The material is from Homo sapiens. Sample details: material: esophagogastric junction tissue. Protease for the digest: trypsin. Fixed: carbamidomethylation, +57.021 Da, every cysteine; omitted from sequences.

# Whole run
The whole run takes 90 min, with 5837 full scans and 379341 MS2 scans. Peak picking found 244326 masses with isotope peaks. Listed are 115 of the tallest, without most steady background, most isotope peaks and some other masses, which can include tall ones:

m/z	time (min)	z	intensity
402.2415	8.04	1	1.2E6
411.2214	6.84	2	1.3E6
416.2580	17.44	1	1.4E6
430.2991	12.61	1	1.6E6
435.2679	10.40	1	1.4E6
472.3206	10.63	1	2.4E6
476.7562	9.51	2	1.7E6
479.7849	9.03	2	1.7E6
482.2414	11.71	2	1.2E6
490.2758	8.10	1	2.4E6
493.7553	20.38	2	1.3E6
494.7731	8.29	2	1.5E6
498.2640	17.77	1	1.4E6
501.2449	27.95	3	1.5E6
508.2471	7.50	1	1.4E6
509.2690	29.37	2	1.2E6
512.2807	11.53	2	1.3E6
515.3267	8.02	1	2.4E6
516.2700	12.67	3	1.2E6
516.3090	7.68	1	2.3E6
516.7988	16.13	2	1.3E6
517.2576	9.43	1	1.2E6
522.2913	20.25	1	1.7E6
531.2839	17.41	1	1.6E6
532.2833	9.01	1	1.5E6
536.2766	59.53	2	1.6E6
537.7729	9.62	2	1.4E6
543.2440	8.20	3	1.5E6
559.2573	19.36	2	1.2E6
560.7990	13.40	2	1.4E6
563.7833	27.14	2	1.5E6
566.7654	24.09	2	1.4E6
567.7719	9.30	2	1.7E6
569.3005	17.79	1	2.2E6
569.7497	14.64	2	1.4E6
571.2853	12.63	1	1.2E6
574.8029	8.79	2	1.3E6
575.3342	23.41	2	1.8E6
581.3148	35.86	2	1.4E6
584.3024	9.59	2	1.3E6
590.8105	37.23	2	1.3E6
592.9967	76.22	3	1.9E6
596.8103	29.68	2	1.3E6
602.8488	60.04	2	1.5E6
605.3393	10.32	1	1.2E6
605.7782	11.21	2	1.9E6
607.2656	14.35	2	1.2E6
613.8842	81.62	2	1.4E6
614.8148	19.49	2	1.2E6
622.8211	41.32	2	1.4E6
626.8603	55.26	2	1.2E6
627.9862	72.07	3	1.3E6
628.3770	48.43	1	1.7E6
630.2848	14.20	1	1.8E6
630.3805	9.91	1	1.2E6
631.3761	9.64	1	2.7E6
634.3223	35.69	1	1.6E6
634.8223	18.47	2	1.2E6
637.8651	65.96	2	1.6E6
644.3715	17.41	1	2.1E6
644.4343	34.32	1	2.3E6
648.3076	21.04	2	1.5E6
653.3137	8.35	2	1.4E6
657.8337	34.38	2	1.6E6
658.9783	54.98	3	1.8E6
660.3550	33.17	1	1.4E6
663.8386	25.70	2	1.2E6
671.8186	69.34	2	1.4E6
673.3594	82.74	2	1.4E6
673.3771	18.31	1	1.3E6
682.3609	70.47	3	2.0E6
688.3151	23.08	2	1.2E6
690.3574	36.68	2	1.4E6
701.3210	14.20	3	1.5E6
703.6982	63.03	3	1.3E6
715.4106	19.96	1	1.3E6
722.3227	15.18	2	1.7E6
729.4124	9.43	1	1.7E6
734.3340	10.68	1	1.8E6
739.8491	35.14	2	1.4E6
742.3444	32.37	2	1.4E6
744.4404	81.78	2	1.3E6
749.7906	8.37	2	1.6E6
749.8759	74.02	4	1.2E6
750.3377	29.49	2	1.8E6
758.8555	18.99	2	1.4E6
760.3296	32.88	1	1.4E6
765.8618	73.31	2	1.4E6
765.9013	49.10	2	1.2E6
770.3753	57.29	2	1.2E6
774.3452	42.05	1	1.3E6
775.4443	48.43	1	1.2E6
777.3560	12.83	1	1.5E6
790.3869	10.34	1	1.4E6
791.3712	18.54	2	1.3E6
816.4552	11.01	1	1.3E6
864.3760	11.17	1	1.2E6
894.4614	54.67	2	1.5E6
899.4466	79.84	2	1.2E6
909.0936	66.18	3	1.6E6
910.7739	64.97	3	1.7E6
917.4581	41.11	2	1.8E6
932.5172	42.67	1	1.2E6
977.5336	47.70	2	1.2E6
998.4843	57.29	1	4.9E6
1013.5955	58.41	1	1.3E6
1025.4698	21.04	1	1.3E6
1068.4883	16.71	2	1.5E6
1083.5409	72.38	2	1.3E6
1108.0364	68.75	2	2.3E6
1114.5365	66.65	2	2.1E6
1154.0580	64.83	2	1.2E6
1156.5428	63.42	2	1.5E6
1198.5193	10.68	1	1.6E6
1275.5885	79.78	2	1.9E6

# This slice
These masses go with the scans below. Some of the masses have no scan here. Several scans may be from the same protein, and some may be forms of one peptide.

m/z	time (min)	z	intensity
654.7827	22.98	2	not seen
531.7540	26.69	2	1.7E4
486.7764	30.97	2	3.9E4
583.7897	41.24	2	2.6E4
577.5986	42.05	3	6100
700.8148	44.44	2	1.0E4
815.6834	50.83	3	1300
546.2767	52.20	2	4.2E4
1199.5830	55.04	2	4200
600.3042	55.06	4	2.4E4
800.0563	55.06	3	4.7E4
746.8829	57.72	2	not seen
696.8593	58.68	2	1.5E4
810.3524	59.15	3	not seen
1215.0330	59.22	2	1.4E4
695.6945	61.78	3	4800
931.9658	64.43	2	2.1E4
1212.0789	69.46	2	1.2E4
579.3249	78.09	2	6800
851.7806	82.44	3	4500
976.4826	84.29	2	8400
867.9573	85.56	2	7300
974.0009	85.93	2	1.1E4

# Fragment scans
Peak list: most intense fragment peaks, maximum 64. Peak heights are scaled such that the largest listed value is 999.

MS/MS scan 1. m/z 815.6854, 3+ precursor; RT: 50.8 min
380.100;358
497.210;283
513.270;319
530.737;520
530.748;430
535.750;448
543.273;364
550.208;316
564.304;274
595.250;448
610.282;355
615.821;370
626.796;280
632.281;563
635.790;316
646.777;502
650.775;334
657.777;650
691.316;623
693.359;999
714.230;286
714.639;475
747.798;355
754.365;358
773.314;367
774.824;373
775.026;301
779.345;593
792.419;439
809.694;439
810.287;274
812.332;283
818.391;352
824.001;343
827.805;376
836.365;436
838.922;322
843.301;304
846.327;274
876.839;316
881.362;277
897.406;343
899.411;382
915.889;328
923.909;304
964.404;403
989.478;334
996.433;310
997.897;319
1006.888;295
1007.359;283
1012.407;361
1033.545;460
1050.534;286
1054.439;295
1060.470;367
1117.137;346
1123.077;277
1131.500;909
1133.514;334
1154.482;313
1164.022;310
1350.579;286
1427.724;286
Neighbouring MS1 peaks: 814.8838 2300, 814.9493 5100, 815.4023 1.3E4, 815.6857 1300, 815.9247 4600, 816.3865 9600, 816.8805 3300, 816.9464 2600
Fragment assignments:
693.359	y5
1131.500	b9
657.777	y10^2+
530.737	b8^2+
792.419	y6
809.694	p-18^3+
774.824	y12^2+
1060.470	b8
897.406	b7
876.839	b14^2+
564.304	y4
Proposed sequence: LIEHM(+15.99)QEYACSCDVEEIFR
Probability correct: 0.90

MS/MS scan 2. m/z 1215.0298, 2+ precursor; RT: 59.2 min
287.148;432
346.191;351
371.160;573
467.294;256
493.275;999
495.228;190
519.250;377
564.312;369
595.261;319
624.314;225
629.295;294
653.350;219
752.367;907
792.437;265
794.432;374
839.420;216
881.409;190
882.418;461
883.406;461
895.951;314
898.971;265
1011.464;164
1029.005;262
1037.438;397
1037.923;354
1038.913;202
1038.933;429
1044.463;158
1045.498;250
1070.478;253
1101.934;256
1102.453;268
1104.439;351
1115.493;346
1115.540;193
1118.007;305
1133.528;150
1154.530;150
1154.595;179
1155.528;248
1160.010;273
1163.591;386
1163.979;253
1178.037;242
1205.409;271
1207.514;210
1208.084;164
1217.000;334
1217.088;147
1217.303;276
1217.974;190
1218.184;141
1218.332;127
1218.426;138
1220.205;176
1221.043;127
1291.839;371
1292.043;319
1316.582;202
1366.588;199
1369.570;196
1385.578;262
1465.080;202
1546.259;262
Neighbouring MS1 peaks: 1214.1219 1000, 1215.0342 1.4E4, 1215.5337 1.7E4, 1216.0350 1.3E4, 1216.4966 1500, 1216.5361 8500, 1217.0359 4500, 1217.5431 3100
Against scan 1, this peptide measures about 15.99 Da lighter. Recurring here: that scan's y4 and y6. Shifted by that mass: scan 1's b7 to 881.409, b8 to 1044.463.
Fragment assignments:
493.275	b4
752.367	b6
1037.438	y16^2+
564.312	y4
792.437	y6
1385.578	y11
1101.934	y17^2+
624.314	b5
1115.540	b9
881.409	b7
1044.463	b8
1154.530	y9
Proposed sequence: LIEHMQEYACSCDVEEIFR
Probability correct: 0.99

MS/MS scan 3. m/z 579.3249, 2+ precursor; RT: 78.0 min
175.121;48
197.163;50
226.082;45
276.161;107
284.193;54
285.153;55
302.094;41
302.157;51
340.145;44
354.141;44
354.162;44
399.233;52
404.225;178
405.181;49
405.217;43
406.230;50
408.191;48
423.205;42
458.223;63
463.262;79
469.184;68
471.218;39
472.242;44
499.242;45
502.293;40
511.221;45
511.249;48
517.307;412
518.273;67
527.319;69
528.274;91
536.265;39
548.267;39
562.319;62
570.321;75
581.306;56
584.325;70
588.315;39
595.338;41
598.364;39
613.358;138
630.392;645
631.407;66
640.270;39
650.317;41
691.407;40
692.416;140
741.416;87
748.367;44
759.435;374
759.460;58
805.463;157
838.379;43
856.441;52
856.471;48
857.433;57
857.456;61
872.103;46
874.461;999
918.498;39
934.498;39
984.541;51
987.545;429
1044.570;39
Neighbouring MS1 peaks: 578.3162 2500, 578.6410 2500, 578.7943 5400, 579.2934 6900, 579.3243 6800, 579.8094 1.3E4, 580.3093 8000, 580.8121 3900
Fragment assignments:
874.461	y7
630.392	y5
987.545	y8
517.307	y4
759.435	y6
404.225	y3
613.358	y5-17
276.161	y2
528.274	b5
741.416	y6-18
570.321	p-18^2+
857.433	y7-17
284.193	b3
856.441	y7-18
175.121	y1
Proposed sequence: GLLDELLQTR
Probability correct: 0.99

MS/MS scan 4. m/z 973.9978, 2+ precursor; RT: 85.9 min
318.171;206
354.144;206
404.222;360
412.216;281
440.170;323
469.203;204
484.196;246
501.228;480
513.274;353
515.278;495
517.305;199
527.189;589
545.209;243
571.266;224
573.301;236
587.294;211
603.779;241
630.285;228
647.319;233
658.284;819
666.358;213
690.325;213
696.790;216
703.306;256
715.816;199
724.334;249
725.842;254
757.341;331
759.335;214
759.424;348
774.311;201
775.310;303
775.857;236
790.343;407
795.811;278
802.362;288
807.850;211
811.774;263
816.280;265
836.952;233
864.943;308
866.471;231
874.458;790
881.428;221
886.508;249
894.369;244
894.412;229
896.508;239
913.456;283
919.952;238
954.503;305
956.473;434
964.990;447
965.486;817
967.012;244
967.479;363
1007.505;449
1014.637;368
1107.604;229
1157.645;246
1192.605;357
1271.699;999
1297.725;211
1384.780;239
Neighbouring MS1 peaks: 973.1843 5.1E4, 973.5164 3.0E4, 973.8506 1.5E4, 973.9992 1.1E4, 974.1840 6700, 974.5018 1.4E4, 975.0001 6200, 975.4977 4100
Relative to scan 3, this peptide measures about 789.35 Da heavier. Recurring here: that scan's y3, y4, y6 and y7.
Fragment assignments:
1271.699	y11
658.284	b7-18
965.486	p-17^2+
874.458	y7
964.990	p-18^2+
790.343	b8
404.222	y3
759.424	y6
864.943	y16^2+
1157.645	y10
545.209	b6-18
1384.780	y12
517.305	y4
Proposed sequence: SMGEGTINGLLDELLQTR
Probability correct: 0.90

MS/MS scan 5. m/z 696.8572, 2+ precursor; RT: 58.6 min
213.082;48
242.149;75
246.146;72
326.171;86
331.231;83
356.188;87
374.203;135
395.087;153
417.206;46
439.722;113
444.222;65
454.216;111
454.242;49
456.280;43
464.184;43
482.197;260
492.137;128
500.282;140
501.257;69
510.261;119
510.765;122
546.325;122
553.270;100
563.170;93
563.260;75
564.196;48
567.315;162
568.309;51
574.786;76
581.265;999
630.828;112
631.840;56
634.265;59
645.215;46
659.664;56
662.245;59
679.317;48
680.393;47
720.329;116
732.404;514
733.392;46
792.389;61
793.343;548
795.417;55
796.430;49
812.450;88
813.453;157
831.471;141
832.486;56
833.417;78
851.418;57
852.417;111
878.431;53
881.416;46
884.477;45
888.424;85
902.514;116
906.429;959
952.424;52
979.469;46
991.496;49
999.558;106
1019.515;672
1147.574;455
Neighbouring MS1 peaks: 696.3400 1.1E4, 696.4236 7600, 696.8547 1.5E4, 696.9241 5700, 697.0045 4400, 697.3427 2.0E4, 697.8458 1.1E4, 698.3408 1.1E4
Fragment assignments:
581.265	b5
906.429	b8
1019.515	b9
793.343	b7
1147.574	b10
482.197	b4
567.315	internal PDILQ
374.203	y3
510.765	b9^2+ isotope
510.261	b9^2+
630.828	b11^2+
553.270	a5
812.450	y7
326.171	internal PDI
888.424	b8-18
563.260	b5-18
242.149	internal LQ
246.146	y2
501.257	b9-18^2+
795.417	y7-17
878.431	a8
680.393	internal PDILQL
464.184	b4-18
Proposed sequence: HSEQVPDILQLN
Probability correct: 0.99

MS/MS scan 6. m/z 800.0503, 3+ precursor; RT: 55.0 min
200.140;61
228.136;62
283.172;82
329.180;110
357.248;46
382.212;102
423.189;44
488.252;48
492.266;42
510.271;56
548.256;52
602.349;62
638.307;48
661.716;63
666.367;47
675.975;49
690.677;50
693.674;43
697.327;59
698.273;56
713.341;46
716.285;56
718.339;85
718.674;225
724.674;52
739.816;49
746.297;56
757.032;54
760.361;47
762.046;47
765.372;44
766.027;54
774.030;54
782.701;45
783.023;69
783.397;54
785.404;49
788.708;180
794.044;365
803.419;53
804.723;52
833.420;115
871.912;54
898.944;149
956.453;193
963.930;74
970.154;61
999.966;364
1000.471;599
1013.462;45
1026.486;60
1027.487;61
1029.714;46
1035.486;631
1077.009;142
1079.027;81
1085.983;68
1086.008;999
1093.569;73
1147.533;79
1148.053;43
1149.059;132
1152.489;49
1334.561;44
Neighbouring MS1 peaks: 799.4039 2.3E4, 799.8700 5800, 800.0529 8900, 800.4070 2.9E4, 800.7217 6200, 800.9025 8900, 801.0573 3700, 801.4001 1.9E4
Fragment assignments:
1086.008	y19^2+
1035.486	y18^2+
1000.471	y17^2+ isotope
794.044	p-18^3+
999.966	y17^2+
956.453	y16^2+
898.944	y15^2+
1077.009	y19-18^2+
833.420	y14^2+
329.180	b3
382.212	b4-18
228.136	b2
200.140	a2
1026.486	y18-18^2+
510.271	y4
716.285	b7-17
803.419	y6
666.367	y5
Proposed sequence: NLTASDMTTELEAFAHRPEHK
Probability correct: 0.90

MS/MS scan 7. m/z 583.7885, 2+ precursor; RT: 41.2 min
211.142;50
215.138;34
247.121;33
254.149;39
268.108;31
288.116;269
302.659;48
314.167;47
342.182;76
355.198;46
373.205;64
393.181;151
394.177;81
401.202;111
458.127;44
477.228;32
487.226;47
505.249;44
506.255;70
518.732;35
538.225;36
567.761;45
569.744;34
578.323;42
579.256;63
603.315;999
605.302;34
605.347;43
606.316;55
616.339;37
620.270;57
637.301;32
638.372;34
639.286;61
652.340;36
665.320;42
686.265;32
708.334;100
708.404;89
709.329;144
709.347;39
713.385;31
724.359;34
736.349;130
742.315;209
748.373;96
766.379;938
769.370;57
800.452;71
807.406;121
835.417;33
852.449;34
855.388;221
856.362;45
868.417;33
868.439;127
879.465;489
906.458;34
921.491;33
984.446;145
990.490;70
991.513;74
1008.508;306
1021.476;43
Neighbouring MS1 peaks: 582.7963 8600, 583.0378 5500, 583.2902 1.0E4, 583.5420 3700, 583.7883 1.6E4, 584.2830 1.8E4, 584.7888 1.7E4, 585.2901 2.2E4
Fragment assignments:
603.315	y5
766.379	y6
879.465	y7
1008.508	y8
288.116	b3
393.181	y3
401.202	b4
748.373	y6-18
342.182	internal PIM
506.255	y4
990.490	y8-18
373.205	a4
211.142	internal PI
505.249	internal YPIM
Proposed sequence: SAEIYPIMDK
Probability correct: 0.99

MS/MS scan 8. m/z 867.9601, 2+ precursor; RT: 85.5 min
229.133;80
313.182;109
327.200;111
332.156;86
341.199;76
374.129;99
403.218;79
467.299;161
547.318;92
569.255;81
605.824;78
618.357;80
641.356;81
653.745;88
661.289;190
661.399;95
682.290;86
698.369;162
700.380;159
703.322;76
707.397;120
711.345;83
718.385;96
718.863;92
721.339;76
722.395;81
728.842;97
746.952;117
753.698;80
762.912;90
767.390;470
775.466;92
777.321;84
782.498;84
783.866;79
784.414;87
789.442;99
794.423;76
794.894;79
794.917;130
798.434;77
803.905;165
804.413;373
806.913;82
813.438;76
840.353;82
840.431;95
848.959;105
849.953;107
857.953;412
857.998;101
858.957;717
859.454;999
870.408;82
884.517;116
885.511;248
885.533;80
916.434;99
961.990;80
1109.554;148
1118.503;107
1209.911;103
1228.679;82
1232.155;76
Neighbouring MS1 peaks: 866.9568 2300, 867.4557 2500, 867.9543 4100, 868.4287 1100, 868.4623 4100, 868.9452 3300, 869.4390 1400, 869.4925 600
Fragment assignments: no ion series assigned
Proposed sequence: unknown

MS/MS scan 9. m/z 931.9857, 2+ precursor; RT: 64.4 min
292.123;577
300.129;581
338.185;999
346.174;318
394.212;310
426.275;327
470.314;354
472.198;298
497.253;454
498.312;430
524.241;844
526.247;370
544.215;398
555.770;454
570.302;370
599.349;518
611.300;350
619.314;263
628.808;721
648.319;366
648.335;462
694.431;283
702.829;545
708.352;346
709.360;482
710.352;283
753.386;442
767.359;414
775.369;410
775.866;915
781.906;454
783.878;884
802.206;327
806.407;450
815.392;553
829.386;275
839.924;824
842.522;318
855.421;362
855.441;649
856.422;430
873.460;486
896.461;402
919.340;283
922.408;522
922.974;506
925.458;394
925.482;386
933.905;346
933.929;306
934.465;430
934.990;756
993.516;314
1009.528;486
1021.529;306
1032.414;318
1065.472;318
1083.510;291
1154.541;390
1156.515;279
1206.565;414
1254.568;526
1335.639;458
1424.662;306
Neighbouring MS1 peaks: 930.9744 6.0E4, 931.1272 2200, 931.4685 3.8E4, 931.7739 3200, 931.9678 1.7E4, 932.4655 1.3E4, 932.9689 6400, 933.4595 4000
Fragment assignments:
338.185	y2
524.241	y4
839.924	y14^2+
855.441	y7
922.974	p-18^2+
896.461	y15^2+
426.275	b4
710.352	y12-18^2+
619.314	y5-18
Proposed sequence: ALIQLATCHFALGEYR
Probability correct: 0.70
Competing matches: LEEQIRWYRQTGAGR (confidence 0.10)
The evidence is split between these peptides.

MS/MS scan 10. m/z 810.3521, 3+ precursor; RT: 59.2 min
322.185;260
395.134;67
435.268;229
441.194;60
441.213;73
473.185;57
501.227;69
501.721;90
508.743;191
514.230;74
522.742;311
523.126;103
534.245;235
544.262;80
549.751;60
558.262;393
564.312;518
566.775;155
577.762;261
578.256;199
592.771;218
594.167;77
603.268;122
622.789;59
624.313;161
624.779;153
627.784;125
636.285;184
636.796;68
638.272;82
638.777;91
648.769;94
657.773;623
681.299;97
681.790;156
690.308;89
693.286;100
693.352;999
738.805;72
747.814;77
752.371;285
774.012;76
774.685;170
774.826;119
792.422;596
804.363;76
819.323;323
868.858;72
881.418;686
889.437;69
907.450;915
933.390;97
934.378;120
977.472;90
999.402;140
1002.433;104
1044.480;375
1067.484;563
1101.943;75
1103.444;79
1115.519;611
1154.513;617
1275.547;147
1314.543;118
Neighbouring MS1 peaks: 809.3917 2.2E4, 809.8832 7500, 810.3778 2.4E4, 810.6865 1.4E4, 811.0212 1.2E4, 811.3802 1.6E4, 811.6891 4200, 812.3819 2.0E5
Same neutral mass as scan 2, at another charge and at about the same time. Shared peaks include that scan's b6, b7, b8, b9, y4, y6, y9 and y17^2+.
Fragment assignments:
693.352	y5
907.450	y7
881.418	b7
657.773	y10^2+
1154.513	y9
1115.519	b9
792.422	y6
1067.484	y8
564.312	y4
558.262	b9^2+
1044.480	b8
819.323	b13^2+
522.742	b8^2+
752.371	b6
577.762	y9^2+
322.185	y2
534.245	y8^2+
435.268	y3
624.313	b5
681.790	b11^2+
1275.547	b10
774.826	y12^2+
1314.543	y10
523.126	internal CSCD
693.286	y11^2+
933.390	b15^2+
648.769	y10-18^2+
638.777	b10^2+ isotope
638.272	b10^2+
804.363	p-18^3+
1101.943	y17^2+
514.230	b8-17^2+
441.213	b7^2+
868.858	b14^2+
889.437	y7-18
549.751	b9-17^2+
473.185	internal DVEE
Proposed sequence: LIEHMQEYACSCDVEEIFR
Probability correct: 0.99

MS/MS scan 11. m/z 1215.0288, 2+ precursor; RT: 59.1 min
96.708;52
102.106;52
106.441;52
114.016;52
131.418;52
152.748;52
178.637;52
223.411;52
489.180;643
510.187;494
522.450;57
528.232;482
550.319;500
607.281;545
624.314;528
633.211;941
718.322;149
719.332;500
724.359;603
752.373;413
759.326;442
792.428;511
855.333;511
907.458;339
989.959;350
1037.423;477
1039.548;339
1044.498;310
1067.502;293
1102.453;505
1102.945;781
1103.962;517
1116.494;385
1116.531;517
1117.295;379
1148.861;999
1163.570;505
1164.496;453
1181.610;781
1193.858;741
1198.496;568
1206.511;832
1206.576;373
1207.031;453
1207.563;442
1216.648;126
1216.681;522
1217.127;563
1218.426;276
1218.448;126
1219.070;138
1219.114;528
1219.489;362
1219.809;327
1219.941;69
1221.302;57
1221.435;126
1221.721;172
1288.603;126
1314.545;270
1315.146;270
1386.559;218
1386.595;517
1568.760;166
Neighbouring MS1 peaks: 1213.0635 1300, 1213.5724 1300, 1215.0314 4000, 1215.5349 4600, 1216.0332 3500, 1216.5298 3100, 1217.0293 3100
Same precursor as scan 2 and at about the same time. Shared peaks include scan 2's b5, b6, y6 and y16^2+.
Fragment assignments:
1206.511	p-17^2+
624.314	b5
792.428	y6
1037.423	y16^2+
752.373	b6
907.458	y7
1044.498	b8
1067.502	y8
1314.545	y10
Proposed sequence: LIEHMQEYACSCDVEEIFR
Probability correct: 0.90

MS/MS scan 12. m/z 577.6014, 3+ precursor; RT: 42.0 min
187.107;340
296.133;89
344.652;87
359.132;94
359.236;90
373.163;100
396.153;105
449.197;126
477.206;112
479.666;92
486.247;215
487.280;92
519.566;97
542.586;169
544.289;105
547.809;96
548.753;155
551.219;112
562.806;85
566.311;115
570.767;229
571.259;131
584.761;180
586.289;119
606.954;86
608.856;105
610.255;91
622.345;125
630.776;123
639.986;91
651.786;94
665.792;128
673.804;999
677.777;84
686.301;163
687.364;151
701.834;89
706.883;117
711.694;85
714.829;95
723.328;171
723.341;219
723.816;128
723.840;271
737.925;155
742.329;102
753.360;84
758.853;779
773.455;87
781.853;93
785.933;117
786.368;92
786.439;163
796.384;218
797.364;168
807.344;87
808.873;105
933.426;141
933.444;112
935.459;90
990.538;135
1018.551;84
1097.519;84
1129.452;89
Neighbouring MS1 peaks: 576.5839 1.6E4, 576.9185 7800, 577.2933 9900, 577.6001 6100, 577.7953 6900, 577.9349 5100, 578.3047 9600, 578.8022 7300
Fragment assignments:
673.804	y10^2+
758.853	y12^2+
187.107	a2
723.840	y11^2+ isotope
723.341	y11^2+
796.384	y6
486.247	y4
548.753	y8^2+
933.444	y7
714.829	y11-17^2+
Proposed sequence: DVAVSYYHFYHMAK
Probability correct: 0.99

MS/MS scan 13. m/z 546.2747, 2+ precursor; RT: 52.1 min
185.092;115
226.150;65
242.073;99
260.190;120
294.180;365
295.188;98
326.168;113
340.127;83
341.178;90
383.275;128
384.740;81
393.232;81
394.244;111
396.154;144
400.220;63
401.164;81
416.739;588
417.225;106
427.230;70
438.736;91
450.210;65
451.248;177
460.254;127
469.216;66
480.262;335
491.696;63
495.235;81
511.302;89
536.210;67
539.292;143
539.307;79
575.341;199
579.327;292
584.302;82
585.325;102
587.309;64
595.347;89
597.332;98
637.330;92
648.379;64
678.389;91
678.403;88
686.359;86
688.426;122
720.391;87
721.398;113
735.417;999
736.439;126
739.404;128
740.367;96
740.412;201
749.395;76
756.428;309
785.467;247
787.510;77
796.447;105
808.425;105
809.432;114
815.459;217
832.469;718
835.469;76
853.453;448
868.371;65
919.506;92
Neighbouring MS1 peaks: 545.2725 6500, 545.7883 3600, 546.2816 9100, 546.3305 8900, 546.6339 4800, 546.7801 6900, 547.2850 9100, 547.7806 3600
Fragment assignments:
735.417	y6
832.469	y7
416.739	y7^2+
294.180	y2
480.262	y3
579.327	y4
451.248	y8-18^2+
396.154	b5-18
460.254	y8^2+
185.092	internal SP
242.073	b3-18
919.506	y8
341.178	internal SPGV
678.403	y5
Proposed sequence: GDSPGVVWFK
Probability correct: 0.99

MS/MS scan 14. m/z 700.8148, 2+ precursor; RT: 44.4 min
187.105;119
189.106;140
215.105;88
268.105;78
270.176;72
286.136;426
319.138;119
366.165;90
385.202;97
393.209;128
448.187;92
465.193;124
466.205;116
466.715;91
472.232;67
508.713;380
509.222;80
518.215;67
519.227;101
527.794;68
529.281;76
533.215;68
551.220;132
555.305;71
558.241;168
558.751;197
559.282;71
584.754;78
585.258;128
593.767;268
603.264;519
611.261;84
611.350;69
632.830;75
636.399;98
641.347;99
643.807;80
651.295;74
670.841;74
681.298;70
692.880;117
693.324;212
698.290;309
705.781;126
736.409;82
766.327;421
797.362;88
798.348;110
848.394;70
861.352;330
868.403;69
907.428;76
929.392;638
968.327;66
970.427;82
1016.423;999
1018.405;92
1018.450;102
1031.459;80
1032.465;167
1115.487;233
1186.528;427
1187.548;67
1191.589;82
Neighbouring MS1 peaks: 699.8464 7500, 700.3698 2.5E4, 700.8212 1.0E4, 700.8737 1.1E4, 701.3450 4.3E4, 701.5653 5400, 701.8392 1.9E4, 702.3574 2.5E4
Relative to scan 12, the neutral mass is about 330.17 Da lighter. Shifted by that mass, divided by the ion's charge: scan 12's y6 to 466.205 (y3 here), y7 to 603.264 (y4 here), y10^2+ to 508.713 (y7^2+ here), y12^2+ to 593.767 (y9^2+ here).
Fragment assignments:
1016.423	y7
929.392	y6
603.264	y4
1186.528	y9
286.136	b3
766.327	y5
508.713	y7^2+
593.767	y9^2+
1115.487	y8
558.241	y8^2+
551.220	internal SYYH
465.193	y6^2+
187.105	a2
319.138	y2
466.205	y3
798.348	b7
385.202	b4
215.105	b2
611.261	internal YYHF
584.754	y9-18^2+
472.232	b5
Proposed sequence: DVAVSYYHFYH
Probability correct: 0.99

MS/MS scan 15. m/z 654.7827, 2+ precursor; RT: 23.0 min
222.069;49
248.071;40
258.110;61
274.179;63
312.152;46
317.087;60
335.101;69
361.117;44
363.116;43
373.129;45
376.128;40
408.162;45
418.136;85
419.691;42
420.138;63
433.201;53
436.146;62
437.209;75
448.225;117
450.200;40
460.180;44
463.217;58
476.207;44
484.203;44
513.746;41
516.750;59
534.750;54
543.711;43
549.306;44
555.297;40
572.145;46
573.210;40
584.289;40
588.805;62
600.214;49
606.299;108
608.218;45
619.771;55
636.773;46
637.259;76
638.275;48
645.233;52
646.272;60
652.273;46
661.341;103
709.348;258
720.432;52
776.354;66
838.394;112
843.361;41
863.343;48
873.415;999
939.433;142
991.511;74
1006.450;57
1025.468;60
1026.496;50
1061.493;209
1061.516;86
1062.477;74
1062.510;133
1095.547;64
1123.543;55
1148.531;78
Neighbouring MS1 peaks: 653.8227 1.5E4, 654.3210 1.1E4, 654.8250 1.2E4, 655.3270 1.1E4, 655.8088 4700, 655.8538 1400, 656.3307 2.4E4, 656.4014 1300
Fragment assignments:
873.415	y7
1061.493	y9
448.225	y3
661.341	y5
418.136	b4-18
1148.531	y10
437.209	y7^2+
335.101	b3
776.354	y6
436.146	b4
317.087	b3-18
646.272	p-17^2+
248.071	b2
Proposed sequence: CSSTPDNVSWR
Probability correct: 0.99

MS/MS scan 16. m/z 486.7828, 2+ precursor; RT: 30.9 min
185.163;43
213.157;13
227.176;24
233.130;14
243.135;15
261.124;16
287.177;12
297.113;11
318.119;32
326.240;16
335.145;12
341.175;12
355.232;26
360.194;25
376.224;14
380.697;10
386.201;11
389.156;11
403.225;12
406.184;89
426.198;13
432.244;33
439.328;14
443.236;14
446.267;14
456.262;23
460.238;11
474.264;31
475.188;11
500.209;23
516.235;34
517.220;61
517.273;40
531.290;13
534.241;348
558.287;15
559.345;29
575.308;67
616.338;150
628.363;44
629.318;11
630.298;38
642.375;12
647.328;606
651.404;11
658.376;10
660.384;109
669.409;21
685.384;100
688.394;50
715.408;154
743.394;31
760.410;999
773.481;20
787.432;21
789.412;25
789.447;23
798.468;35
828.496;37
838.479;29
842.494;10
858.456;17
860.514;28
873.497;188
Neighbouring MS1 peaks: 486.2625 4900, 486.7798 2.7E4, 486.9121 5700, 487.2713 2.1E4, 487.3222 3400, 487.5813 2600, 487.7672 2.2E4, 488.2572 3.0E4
Fragment assignments:
760.410	y6
647.328	y5
534.241	y4
873.497	y7
406.184	y3
517.220	y4-17
185.163	a2
630.298	y5-17
798.468	b7
516.235	y4-18
318.119	y2-17
743.394	y6-17
355.232	internal IIQ
227.176	internal II
326.240	b3
439.328	b4
213.157	b2
335.145	y2
389.156	y3-17
Proposed sequence: VIIIQACR
Probability correct: 0.99

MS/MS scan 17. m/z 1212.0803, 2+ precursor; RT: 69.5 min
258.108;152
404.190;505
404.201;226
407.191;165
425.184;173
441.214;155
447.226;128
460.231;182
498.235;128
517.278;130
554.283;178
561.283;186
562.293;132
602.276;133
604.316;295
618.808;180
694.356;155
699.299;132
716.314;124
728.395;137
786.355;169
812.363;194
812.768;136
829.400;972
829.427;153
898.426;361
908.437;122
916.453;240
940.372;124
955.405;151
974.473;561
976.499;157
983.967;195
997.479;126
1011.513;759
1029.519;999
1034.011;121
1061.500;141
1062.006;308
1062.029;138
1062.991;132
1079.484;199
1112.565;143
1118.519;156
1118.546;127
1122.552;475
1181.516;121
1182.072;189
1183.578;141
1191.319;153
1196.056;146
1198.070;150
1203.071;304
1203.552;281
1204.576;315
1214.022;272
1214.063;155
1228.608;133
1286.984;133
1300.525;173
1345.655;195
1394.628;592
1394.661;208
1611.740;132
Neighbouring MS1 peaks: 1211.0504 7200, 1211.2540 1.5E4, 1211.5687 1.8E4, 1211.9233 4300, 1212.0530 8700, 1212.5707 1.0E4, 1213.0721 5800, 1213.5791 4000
Fragment assignments:
1029.519	b11
829.400	b9
1011.513	b11-18
1394.628	y12
974.473	y18-18^2+
898.426	b10-18
1062.006	y20^2+ isotope
1203.071	p-18^2+
1203.552	p-17^2+
812.363	b9-17
561.283	y5
1061.500	y20^2+
602.276	b7
699.299	b8-17
716.314	b8
Proposed sequence: DSVGVSGNLSLPTTEEFEDDAIK
Probability correct: 0.90

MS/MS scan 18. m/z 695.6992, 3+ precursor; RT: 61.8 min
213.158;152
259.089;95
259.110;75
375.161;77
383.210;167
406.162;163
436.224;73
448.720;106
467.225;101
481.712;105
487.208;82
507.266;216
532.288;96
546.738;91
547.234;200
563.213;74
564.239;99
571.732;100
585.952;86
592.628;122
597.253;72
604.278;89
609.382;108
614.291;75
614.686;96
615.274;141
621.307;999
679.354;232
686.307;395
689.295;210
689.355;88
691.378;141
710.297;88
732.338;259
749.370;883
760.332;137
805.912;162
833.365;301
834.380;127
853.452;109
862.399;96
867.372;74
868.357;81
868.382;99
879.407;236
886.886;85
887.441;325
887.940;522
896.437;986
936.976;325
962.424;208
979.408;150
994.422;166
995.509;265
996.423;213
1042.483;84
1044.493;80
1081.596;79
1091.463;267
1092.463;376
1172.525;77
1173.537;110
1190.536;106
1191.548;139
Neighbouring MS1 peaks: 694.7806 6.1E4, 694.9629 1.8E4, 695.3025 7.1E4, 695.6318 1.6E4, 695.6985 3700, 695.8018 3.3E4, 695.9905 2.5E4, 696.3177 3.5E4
Fragment assignments:
887.940	y15^2+ isotope
887.441	y15^2+
936.976	y16^2+
383.210	y3
805.912	y14^2+
213.158	b2
691.378	y12^2+
853.452	y7
609.382	y5
Proposed sequence: VLVYNN(+0.98)TSIVQDEILAHR
Probability correct: 0.50
Competing matches: VLVYN(+0.98)NTSIVQDEILAHR (confidence 0.35)
The site of the modification is ambiguous.

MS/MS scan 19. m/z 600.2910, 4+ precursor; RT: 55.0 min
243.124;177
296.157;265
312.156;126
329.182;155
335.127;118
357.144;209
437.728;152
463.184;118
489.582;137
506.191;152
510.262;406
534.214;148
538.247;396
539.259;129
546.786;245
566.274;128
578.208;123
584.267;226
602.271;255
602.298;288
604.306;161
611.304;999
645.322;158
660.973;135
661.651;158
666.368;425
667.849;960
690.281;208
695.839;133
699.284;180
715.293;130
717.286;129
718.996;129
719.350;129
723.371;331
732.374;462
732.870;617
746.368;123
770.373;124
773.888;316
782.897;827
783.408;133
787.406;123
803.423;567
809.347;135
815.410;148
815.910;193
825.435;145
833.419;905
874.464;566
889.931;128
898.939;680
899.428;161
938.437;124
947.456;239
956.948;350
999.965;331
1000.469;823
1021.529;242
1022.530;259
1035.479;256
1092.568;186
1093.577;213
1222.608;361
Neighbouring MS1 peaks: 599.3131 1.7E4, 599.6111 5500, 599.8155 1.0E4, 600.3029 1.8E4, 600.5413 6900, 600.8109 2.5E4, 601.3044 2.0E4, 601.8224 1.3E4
The same neutral mass as scan 6, in a different charge state and at about the same time. Shared peaks include that scan's b3, y4, y5, y6, y14^2+, y15^2+, y17^2+ and y18^2+.
Fragment assignments:
611.304	y10^2+
667.849	y11^2+
833.419	y14^2+
782.897	y13^2+
898.939	y15^2+
732.870	y12^2+ isotope
803.423	y6
874.464	y7
732.374	y12^2+
666.368	y5
510.262	y4
723.371	y12-18^2+
999.965	y17^2+
773.888	y13-18^2+
602.298	y10-18^2+
1022.530	y8 isotope
1035.479	y18^2+
602.271	b6
546.786	y9^2+
1021.529	y8
947.456	y16-18^2+
584.267	b6-18
1093.577	y9 isotope
1092.568	y9
329.182	b3
437.728	y7^2+
889.931	y15-18^2+
312.156	b3-17
463.184	internal MTTE
Proposed sequence: NLTASDMTTELEAFAHRPEHK
Probability correct: 0.99

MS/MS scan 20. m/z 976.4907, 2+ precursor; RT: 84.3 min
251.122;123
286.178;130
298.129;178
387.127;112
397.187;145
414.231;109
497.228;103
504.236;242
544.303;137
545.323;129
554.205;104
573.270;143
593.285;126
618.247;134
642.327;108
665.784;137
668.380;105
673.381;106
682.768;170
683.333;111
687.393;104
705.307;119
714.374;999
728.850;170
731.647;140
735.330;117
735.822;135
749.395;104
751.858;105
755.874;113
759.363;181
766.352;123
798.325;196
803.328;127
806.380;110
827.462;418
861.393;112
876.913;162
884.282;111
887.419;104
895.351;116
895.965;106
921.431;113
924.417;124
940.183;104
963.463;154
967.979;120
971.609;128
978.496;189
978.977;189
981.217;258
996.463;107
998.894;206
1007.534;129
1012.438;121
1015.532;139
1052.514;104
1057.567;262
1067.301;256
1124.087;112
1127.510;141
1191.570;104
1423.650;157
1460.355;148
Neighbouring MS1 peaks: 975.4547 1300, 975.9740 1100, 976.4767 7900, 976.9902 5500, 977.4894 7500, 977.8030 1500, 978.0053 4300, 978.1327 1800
Fragment assignments:
714.374	y7
827.462	y8
1057.567	y10
504.236	y5
967.979	p-17^2+
861.393	y15-18^2+
414.231	y8^2+
554.205	internal CYMV
Proposed sequence: VLDLMCYMVLPIQDGGK
Probability correct: 0.90

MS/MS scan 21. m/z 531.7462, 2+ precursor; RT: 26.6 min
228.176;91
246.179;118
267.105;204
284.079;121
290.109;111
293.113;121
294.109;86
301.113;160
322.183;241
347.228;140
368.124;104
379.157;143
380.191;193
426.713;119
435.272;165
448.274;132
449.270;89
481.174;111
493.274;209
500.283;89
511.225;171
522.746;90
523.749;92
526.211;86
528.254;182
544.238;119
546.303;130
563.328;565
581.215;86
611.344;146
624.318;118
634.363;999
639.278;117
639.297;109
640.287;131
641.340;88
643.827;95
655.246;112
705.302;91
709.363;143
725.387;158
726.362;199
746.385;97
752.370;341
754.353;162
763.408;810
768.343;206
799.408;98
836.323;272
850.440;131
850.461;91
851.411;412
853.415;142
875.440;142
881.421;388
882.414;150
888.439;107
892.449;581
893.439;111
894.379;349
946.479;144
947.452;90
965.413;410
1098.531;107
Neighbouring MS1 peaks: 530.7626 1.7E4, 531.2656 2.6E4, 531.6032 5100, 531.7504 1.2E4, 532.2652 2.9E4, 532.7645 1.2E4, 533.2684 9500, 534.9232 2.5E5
Compared with scan 10, the neutral mass is about 1366.56 Da lighter. The peaks in common include that scan's b5, b6 and b7.
Fragment assignments:
881.421	b7
752.370	b6
836.323	y6
493.274	b4
293.113	y2-18
624.318	b5
522.746	p-18^2+
Proposed sequence: LIEHMQEY
Probability correct: 0.85

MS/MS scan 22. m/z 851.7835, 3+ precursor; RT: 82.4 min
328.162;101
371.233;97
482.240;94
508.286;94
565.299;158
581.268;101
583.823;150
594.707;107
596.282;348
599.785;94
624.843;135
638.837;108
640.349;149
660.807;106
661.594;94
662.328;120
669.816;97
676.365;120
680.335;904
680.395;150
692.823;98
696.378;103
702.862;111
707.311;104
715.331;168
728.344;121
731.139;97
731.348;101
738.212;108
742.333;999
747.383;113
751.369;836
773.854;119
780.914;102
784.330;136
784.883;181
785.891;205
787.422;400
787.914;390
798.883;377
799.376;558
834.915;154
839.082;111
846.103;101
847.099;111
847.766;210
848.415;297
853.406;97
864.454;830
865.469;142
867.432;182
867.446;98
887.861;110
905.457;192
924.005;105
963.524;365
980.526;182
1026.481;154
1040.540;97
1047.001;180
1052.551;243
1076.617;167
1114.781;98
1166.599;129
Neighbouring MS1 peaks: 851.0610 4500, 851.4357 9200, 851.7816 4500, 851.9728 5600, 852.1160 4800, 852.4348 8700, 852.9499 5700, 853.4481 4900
Fragment assignments:
787.422	b14^2+
963.524	y17-18^2+
980.526	y8
565.299	b10-18^2+
865.469	y15-18^2+
846.103	p-17^3+
867.446	y7
482.240	b4
Proposed sequence: KHSEQVPDILQLNAIFNMLNTK
Probability correct: 0.60

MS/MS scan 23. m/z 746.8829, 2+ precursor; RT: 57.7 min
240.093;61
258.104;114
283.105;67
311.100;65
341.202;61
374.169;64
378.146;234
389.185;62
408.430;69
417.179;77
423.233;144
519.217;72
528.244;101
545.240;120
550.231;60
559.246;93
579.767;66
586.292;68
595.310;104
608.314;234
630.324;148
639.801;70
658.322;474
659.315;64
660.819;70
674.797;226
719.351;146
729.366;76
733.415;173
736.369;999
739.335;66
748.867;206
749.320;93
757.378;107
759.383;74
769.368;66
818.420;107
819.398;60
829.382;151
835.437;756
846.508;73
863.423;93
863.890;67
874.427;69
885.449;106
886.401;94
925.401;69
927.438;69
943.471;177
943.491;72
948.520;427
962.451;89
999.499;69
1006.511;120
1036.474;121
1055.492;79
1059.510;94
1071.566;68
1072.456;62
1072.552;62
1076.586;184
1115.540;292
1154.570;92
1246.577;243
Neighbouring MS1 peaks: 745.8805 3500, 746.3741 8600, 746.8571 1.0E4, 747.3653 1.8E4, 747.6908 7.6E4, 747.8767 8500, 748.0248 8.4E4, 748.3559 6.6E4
Fragment assignments:
736.369	y6
835.437	y7
658.322	b6
948.520	y8
608.314	y5
1076.586	y9
630.324	a6
719.351	y6-17
423.233	y3
545.240	b5
757.378	b7
818.420	y7-17
885.449	b8
1154.570	b11-17
417.179	b4
999.499	b9
389.185	a4
Proposed sequence: VGMEQLVQNATFR
Probability correct: 0.99

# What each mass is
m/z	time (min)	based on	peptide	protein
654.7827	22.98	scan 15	CSSTPDNVSWR	CASP1
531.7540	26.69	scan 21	LIEHMQEY	CASP1
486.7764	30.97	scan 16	VIIIQACR	CASP1
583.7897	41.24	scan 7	SAEIYPIMDK	CASP1
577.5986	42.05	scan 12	DVAVSYYHFYHMAK	SULT1A1 (or a close relative)
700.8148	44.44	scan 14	DVAVSYYHFYH	SULT1A1 (or a close relative)
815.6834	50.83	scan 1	LIEHM(+15.99)QEYACSCDVEEIFR	CASP1
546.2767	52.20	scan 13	GDSPGVVWFK	CASP1
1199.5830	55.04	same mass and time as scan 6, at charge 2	NLTASDMTTELEAFAHRPEHK	CASP1
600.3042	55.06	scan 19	NLTASDMTTELEAFAHRPEHK	CASP1
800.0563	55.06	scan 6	NLTASDMTTELEAFAHRPEHK	CASP1
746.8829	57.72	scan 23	VGMEQLVQNATFR	FHOD1
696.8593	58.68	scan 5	HSEQVPDILQLN	CASP1
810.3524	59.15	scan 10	LIEHMQEYACSCDVEEIFR	CASP1
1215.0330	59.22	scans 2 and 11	LIEHMQEYACSCDVEEIFR	CASP1
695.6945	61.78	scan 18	VLVYNN(+0.98)TSIVQDEILAHR (site uncertain)	POLR1C
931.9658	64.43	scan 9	ALIQLATCHFALGEYR (uncertain)	INTS10, if the peptide is right
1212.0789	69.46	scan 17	DSVGVSGNLSLPTTEEFEDDAIK	CASP1
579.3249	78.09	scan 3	GLLDELLQTR	CASP1 (or a close relative)
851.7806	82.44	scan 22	KHSEQVPDILQLNAIFNMLNTK (uncertain)	CASP1, if the peptide is right
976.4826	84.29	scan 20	VLDLMCYMVLPIQDGGK	INTS10
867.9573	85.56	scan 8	not assigned	-
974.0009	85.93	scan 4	SMGEGTINGLLDELLQTR	CASP1 (or a close relative)

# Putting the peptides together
- Scans 1, 2, 3, 4, 5, 6, 7, 10, 11, 13, 15, 16, 17, 19 and 21: 11 peptides of Caspase-1 (CASP1, P29466). These scans cover residues 16-33, 149-158, 205-225, 248-259, 279-319, 331-341 and 353-371 of its 404 residues. 2 of the peptides could also come from a close relative. Scan 22 may belong here too.
- Scans 12 and 14: 2 peptides of Sulfotransferase 1A1 (SULT1A1, P50225). These scans cover residues 134-147 of its 295 residues. Each could also come from a close relative.